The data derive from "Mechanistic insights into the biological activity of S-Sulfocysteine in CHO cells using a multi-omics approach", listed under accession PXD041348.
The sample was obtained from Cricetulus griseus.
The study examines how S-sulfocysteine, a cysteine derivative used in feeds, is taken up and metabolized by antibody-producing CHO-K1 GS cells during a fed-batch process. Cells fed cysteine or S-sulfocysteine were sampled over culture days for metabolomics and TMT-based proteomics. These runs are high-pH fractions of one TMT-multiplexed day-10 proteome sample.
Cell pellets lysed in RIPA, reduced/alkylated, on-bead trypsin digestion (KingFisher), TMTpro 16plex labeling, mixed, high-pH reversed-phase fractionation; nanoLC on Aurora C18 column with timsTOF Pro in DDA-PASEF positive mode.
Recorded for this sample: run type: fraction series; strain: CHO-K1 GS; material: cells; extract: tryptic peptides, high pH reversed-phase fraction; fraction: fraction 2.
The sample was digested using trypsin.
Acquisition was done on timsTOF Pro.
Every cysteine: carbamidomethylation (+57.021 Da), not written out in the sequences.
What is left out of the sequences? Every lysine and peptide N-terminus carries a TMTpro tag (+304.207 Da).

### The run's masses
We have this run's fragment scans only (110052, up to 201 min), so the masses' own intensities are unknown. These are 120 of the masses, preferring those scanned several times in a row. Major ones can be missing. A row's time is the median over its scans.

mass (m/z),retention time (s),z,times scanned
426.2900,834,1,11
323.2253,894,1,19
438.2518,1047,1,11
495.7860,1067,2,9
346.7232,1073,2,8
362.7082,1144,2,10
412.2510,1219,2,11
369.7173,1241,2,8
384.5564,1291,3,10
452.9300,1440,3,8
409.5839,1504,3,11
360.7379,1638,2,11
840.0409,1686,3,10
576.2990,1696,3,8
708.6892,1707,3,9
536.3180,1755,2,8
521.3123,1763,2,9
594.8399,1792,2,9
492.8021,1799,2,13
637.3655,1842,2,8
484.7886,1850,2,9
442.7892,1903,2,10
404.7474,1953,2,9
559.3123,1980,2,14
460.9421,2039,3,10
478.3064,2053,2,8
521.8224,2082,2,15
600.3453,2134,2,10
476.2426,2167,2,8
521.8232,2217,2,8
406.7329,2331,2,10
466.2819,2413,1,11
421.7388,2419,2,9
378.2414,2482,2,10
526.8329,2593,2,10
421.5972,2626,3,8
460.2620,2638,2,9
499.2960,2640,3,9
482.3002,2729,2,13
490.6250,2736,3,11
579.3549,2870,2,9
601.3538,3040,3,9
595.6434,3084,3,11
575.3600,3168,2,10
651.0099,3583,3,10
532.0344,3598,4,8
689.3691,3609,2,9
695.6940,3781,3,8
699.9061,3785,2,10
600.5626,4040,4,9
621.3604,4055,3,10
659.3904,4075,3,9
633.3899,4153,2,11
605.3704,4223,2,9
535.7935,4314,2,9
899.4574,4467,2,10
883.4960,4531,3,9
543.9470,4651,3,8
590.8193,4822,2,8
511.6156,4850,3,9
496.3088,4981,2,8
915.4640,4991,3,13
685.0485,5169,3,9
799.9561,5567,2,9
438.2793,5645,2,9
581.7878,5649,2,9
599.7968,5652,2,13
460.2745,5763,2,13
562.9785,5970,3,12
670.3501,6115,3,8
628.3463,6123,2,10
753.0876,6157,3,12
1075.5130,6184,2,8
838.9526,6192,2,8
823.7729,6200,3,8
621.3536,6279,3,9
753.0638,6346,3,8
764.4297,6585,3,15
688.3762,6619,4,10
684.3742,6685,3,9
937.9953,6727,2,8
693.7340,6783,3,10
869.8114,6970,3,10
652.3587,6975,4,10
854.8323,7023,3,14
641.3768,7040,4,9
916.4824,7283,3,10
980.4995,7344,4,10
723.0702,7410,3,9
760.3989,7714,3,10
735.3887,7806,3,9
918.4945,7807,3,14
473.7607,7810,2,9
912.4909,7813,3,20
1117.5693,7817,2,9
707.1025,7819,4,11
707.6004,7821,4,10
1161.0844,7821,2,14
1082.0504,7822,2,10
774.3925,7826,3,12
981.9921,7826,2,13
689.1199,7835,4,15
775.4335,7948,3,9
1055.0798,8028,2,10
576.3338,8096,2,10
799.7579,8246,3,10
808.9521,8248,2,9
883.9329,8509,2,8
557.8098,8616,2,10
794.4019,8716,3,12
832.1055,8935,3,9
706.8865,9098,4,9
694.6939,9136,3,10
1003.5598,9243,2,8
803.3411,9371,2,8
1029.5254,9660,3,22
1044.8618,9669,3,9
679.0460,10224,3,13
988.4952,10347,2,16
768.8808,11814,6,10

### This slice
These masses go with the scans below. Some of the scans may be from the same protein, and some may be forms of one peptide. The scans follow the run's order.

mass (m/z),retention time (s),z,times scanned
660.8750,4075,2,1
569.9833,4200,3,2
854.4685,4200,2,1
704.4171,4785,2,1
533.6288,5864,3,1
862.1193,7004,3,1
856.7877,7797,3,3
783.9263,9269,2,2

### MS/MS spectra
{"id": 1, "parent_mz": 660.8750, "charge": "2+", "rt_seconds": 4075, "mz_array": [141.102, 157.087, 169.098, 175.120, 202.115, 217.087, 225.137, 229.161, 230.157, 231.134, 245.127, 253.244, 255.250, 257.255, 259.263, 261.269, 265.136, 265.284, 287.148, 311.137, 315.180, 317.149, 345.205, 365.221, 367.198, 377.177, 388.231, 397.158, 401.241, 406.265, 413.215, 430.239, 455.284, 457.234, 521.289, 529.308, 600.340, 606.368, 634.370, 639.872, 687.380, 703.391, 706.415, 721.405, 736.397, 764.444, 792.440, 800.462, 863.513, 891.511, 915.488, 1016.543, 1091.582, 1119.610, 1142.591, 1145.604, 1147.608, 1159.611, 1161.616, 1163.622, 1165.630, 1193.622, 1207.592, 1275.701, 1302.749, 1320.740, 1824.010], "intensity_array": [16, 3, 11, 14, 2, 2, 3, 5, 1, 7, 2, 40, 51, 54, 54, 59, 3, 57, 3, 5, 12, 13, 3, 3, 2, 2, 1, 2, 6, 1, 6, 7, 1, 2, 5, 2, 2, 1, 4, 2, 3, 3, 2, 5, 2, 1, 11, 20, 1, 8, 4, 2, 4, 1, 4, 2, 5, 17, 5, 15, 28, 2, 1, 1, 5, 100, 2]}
Top candidate: TDLSAVPASR
Match probability: 99%
Matched peaks:
  175.120 y1
  245.127 y2-NH3
  315.180 y3-H2O
  406.265 b1
  413.215 y4-NH3
  430.239 y4
  521.289 b2
  529.308 y5
  600.340 y6
  634.370 b3
  687.380 y7
  703.391 b4-H2O
  721.405 b4
  764.444 a5
  792.440 b5
  800.462 y8
  863.513 a6
  891.511 b6
  915.488 y9
  1320.740 p

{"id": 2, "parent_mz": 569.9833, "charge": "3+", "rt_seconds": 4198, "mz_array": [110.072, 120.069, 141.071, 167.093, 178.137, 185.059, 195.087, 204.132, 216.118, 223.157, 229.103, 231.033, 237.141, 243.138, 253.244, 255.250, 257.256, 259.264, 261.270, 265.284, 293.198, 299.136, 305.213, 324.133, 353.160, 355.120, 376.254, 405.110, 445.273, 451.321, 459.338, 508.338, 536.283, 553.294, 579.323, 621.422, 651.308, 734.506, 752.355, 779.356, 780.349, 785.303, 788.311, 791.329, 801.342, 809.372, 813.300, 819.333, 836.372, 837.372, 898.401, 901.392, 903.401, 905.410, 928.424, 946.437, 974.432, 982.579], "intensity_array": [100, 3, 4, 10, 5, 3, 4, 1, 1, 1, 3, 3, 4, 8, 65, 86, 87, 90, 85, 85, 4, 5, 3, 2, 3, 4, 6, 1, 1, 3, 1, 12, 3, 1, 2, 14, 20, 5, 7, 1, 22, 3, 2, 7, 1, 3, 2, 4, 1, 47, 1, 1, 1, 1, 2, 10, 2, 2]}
Top candidate: ACDEGHIIGK
Match probability: 99%
Matched peaks:
  110.072 Imm-H
  305.213 whole tag
  376.254 b1
  405.110 CDE internal
  451.321 y1
  508.338 y2
  536.283 b2
  621.422 y3
  651.308 b3
  734.506 y4
  752.355 a4
  780.349 b4
  809.372 a5
  837.372 b5
  946.437 a6
  974.432 b6

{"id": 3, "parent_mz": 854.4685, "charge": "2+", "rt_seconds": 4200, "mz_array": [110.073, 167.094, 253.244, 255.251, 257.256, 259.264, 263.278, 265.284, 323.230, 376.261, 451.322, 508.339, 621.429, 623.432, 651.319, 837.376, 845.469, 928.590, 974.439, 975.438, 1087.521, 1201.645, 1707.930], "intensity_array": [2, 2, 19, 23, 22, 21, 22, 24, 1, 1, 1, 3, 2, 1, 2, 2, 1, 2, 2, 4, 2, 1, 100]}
The same neutral mass as scan 2, in a different charge state and at about the same time. The peaks in common include scan 2's b3, b5, b6, y1, y2 and y3.
Top candidate: ACDEGHIIGK
Match probability: 90%
Matched peaks:
  110.073 Imm-H
  451.322 y1
  508.339 y2
  621.429 y3
  651.319 b3
  837.376 b5
  845.469 p-H2O²⁺
  928.590 y6
  974.439 b6
  1087.521 b7

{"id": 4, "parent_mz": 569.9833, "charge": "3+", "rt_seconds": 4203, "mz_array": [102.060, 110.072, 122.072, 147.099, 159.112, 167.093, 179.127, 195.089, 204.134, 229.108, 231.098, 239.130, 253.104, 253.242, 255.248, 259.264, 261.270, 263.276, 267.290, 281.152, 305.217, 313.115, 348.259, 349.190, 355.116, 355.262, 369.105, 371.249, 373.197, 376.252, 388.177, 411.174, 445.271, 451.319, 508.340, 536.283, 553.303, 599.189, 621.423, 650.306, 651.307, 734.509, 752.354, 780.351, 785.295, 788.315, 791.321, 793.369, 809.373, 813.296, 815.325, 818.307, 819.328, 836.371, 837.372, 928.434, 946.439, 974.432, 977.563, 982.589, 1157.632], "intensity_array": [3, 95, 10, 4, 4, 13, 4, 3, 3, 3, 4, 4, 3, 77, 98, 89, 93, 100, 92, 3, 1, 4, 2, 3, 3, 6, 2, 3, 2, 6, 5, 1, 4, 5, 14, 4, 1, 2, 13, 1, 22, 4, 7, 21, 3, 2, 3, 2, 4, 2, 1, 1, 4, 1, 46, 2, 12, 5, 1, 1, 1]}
Same precursor as scan 2 and at about the same time. The peaks in common include that scan's b3, b4, b5, b6, y1, y2, y3 and y4.
Top candidate: ACDEGHIIGK
Match probability: 99%
Matched peaks:
  110.072 Imm-H
  348.259 a1
  376.252 b1
  451.319 y1
  508.340 y2
  536.283 b2
  621.423 y3
  651.307 b3
  734.509 y4
  752.354 a4
  780.351 b4
  809.373 a5
  837.372 b5
  946.439 a6
  974.432 b6

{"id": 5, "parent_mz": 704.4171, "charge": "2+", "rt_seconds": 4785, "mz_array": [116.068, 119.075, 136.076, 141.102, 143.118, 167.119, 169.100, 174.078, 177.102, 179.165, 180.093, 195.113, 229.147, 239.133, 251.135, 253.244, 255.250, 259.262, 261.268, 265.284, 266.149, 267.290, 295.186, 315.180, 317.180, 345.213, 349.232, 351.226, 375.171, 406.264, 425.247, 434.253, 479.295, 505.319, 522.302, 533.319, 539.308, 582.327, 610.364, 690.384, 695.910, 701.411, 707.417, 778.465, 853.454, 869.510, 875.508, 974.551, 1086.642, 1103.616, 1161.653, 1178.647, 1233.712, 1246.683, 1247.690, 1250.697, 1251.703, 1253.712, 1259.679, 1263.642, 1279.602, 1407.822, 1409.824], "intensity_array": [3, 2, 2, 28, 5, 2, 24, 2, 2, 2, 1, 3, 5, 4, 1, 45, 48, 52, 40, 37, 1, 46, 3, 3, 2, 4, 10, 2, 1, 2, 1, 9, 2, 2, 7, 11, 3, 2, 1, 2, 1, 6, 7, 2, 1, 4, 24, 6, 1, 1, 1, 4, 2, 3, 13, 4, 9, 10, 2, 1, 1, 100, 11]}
Top candidate: EVPAPAPPAVR
Match probability: 90%
Matched peaks:
  406.264 a1
  425.247 y4-NH3
  434.253 b1
  522.302 y5-NH3
  533.319 b2
  610.364 y6
  690.384 y7-NH3
  695.910 p-NH3²⁺
  701.411 b4
  707.417 y7
  869.510 b6
  875.508 y9
  1233.712 b10
  1407.822 p

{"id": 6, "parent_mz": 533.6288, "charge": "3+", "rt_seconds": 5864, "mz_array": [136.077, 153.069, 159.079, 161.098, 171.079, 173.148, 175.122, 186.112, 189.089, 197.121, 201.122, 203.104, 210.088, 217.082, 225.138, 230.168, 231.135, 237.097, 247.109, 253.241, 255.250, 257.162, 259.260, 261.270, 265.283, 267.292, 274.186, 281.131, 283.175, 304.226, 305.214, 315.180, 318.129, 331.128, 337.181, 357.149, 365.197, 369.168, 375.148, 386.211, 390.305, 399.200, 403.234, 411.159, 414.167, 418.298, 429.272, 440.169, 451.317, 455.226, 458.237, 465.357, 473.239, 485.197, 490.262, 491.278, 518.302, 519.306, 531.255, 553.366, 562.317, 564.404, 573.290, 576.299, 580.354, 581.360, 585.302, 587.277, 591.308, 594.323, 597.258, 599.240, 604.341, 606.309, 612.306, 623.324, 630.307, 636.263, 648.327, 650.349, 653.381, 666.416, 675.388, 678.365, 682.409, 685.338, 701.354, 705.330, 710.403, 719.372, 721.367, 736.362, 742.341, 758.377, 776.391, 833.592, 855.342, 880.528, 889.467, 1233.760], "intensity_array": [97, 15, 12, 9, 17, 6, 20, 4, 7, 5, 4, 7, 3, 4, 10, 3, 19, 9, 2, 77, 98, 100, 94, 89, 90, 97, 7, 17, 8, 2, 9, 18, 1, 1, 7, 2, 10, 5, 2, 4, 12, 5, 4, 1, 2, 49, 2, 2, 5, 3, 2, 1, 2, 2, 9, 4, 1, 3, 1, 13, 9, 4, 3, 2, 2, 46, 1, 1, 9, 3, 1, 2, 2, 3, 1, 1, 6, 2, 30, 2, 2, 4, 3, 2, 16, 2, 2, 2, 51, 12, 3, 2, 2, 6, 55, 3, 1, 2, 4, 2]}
Top candidate: LYEIGAGTSEVR
Match probability: 99%
Matched peaks:
  136.077 Imm-Y
  175.122 y1
  257.162 y2-NH3
  274.186 y2
  305.214 whole tag
  318.129 TSE internal
  375.148 GTSE internal
  386.211 y3-NH3
  390.305 a1
  403.234 y3
  418.298 b1
  473.239 y4-NH3
  490.262 y4
  553.366 a2
  573.290 y5-H2O
  581.360 b2
  591.308 y5
  648.327 y6
  682.409 a3
  701.354 y7-H2O
  710.403 b3
  719.372 y7
  758.377 y8-H2O
  776.391 y8
  889.467 y9

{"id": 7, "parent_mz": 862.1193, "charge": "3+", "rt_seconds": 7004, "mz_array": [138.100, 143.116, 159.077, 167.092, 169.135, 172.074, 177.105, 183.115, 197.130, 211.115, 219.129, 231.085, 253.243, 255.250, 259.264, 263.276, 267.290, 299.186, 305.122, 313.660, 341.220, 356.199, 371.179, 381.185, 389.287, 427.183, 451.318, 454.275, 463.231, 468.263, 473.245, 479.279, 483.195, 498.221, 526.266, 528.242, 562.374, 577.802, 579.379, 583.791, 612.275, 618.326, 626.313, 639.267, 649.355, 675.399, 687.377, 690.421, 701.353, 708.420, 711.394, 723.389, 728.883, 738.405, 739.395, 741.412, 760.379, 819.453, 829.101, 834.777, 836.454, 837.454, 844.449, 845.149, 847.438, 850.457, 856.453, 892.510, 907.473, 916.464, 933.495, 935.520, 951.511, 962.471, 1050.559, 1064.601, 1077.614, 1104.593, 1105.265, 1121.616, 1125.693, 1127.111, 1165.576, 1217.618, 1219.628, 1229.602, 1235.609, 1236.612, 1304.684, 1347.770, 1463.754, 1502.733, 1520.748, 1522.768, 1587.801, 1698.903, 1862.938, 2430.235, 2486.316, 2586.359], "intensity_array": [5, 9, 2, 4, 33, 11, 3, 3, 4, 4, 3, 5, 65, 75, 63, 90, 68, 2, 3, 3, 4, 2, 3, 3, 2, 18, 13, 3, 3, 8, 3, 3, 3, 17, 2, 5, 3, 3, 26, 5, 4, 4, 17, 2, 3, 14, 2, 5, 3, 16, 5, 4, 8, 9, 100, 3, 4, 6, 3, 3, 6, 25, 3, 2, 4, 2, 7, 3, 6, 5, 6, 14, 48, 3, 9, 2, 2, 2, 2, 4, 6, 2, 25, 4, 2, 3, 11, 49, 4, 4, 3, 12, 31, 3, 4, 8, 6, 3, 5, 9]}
Top candidate: SSM[+15.9949]LPVDDAINGLNEEQK
Match probability: 99%
Matched peaks:
  427.183 PVDD internal
  451.318 y1
  479.279 b2
  498.221 PVDDA internal
  579.379 y2
  618.326 y8²⁺
  626.313 b3
  675.399 b4-CH4SO
  690.421 y3-H2O
  708.420 y3
  739.395 b4
  819.453 y4-H2O
  836.454 b5
  837.454 y4
  856.453 p-NH3³⁺
  933.495 y5-H2O
  935.520 b6
  951.511 y5
  1050.559 b7
  1064.601 y6
  1104.593 y7-NH3
  1121.616 y7
  1165.576 b8
  1236.612 b9
  1463.754 b11
  1502.733 b12-H2O
  1520.748 b12

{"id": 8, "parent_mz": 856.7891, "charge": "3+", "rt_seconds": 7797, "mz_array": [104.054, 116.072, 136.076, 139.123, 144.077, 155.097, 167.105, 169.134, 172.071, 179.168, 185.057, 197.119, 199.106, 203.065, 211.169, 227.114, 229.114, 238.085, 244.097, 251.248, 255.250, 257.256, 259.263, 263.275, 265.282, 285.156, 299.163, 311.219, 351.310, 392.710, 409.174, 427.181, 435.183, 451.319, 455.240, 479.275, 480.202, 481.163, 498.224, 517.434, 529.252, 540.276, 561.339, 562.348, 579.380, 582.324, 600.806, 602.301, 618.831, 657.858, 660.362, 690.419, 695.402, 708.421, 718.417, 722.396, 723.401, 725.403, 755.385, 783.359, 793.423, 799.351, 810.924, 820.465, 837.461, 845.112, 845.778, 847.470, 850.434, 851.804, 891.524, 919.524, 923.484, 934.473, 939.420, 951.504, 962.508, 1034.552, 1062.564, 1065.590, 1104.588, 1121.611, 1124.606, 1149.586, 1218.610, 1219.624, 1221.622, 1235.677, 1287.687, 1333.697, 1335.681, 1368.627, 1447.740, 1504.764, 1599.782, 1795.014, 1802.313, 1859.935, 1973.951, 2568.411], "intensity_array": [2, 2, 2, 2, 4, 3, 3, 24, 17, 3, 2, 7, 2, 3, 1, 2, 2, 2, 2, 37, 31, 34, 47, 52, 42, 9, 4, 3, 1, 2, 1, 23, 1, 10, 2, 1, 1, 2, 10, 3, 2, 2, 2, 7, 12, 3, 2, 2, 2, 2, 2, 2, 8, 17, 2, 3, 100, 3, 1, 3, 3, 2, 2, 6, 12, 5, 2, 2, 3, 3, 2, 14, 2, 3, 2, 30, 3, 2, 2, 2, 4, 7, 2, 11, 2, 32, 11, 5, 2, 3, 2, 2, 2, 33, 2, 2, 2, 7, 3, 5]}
Relative to scan 7, the neutral mass is about 15.99 Da lighter. Recurring here: that scan's b2, y1, y2, y3, y4, y5 and y7. Shifted by that mass: that scan's b4 to 723.401, b5 to 820.465, b6 to 919.524, b7 to 1034.552, b8 to 1149.586.
Top candidate: SSMLPVDDAINGLNEEQK
Match probability: 99%
Matched peaks:
  104.054 Imm-M
  285.156 ING internal
  427.181 PVDD internal
  451.319 y1
  479.275 b2
  562.348 y2-NH3
  579.380 y2
  582.324 a3
  690.419 y3-H2O
  708.421 y3
  723.401 b4
  820.465 b5
  837.461 y4
  891.524 a6
  919.524 b6
  923.484 y14²⁺
  934.473 y5-NH3
  951.504 y5
  1034.552 b7
  1104.588 y7-NH3
  1121.611 y7
  1149.586 b8
  1218.610 y8-NH3
  1333.697 b10
  1447.740 b11
  1504.764 b12

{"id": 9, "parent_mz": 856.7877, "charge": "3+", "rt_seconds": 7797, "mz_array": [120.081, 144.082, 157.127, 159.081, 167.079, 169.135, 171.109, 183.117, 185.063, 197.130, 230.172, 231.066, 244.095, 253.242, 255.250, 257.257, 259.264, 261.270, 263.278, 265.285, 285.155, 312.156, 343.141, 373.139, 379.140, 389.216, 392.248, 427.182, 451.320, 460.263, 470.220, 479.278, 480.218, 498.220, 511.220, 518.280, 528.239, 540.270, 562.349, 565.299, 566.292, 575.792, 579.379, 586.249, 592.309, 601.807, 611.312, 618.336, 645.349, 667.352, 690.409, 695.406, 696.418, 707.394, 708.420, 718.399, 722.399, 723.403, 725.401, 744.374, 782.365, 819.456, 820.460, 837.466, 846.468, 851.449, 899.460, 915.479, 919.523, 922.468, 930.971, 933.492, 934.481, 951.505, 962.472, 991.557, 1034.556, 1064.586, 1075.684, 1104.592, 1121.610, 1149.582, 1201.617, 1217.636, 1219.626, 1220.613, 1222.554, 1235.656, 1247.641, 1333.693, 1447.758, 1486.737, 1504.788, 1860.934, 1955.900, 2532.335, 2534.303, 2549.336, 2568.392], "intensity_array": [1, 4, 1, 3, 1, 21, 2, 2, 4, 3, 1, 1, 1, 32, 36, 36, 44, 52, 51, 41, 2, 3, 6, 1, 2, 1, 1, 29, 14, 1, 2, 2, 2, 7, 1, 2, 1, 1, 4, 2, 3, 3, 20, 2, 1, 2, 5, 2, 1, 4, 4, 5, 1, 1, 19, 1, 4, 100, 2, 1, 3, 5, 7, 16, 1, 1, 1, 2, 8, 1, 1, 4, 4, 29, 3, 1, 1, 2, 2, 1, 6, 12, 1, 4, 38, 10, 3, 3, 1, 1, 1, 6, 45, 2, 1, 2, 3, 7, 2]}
Same precursor as scan 8 and at about the same time. Recurring here: scan 8's b10, b11, y1, y2, y3, y4, y5 and y7.
Top candidate: SSMLPVDDAINGLNEEQK
Match probability: 99%
Matched peaks:
  285.155 ING internal
  312.156 PVD internal
  392.248 b1
  427.182 PVDD internal
  451.320 y1
  479.278 b2
  498.220 PVDDA internal
  562.349 y2-NH3
  579.379 y2
  592.309 b3-H2O
  618.336 y8²⁺
  690.409 y3-H2O
  695.406 a4
  708.420 y3
  723.403 b4
  819.456 y4-H2O
  820.460 b5
  837.466 y4
  919.523 b6
  933.492 y5-H2O
  934.481 y5-NH3
  951.505 y5
  1034.556 b7
  1064.586 y6
  1104.592 y7-NH3
  1121.610 y7
  1149.582 b8
  1217.636 y8-H2O
  1220.613 b9
  1235.656 y8
  1333.693 b10
  1447.758 b11
  1486.737 b12-H2O
  1860.934 b15

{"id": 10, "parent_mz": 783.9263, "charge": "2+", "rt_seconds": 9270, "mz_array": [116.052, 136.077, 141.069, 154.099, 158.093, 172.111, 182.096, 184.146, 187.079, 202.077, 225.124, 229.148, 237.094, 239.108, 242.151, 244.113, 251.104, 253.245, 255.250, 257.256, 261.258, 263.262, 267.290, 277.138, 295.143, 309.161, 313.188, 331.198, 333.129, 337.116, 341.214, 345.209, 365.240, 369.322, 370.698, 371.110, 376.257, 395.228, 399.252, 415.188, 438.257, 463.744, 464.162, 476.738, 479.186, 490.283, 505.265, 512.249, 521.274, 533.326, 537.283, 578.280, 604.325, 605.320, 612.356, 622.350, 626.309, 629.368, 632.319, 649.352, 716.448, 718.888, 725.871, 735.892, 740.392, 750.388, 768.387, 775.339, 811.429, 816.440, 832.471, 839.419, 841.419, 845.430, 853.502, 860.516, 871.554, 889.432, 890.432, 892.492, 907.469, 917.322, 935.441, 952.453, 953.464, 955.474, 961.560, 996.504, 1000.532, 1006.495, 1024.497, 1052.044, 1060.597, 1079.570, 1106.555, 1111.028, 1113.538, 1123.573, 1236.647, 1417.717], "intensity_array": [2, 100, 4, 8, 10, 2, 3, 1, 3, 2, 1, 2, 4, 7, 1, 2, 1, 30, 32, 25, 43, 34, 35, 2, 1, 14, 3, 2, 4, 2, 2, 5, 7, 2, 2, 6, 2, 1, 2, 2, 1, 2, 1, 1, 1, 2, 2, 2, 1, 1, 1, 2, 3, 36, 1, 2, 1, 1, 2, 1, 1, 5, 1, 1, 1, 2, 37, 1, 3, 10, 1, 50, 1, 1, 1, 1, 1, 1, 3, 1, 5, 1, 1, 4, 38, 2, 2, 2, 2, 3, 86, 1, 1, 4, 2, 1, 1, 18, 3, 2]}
Top candidate: ANDYANAVLQAL
Match probability: 99%
Matched peaks:
  136.077 Imm-Y
  242.151 LQ internal
  313.188 y3-H2O
  331.198 y3
  376.257 b1
  605.320 b3
  740.392 a4
  750.388 b4-H2O
  768.387 b4
  811.429 a5
  839.419 b5
  935.441 b6-H2O
  953.464 b6
  996.504 a7
  1006.495 b7-H2O
  1024.497 b7
  1106.555 b8-NH3
  1123.573 b8
  1236.647 b9
  1417.717 b11-H2O

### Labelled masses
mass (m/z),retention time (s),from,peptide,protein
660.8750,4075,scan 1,TDLSAVPASR,Ivd
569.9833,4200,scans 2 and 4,ACDEGHIIGK,Ivd
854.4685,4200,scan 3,ACDEGHIIGK,Ivd
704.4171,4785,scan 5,EVPAPAPPAVR,Usp39
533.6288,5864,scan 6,LYEIGAGTSEVR,Ivd
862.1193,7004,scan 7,SSM[+15.9949]LPVDDAINGLNEEQK,Ivd
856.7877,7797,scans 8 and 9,SSMLPVDDAINGLNEEQK,Ivd
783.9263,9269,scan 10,ANDYANAVLQAL,Usp39

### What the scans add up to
- Scans 1, 2, 3, 4, 6, 7, 8 and 9: 4 peptides of Isovaleryl-CoA dehydrogenase, mitochondrial (Ivd, A0A9J7G720). These scans cover residues 29-46, 240-249, 375-384 and 428-439 of its 452 residues.
- Scans 5 and 10: 2 peptides of Ubiquitin carboxyl-terminal hydrolase 39 (Usp39, G3HPY5). These scans cover residues 60-70 and 231-242 of its 564 residues.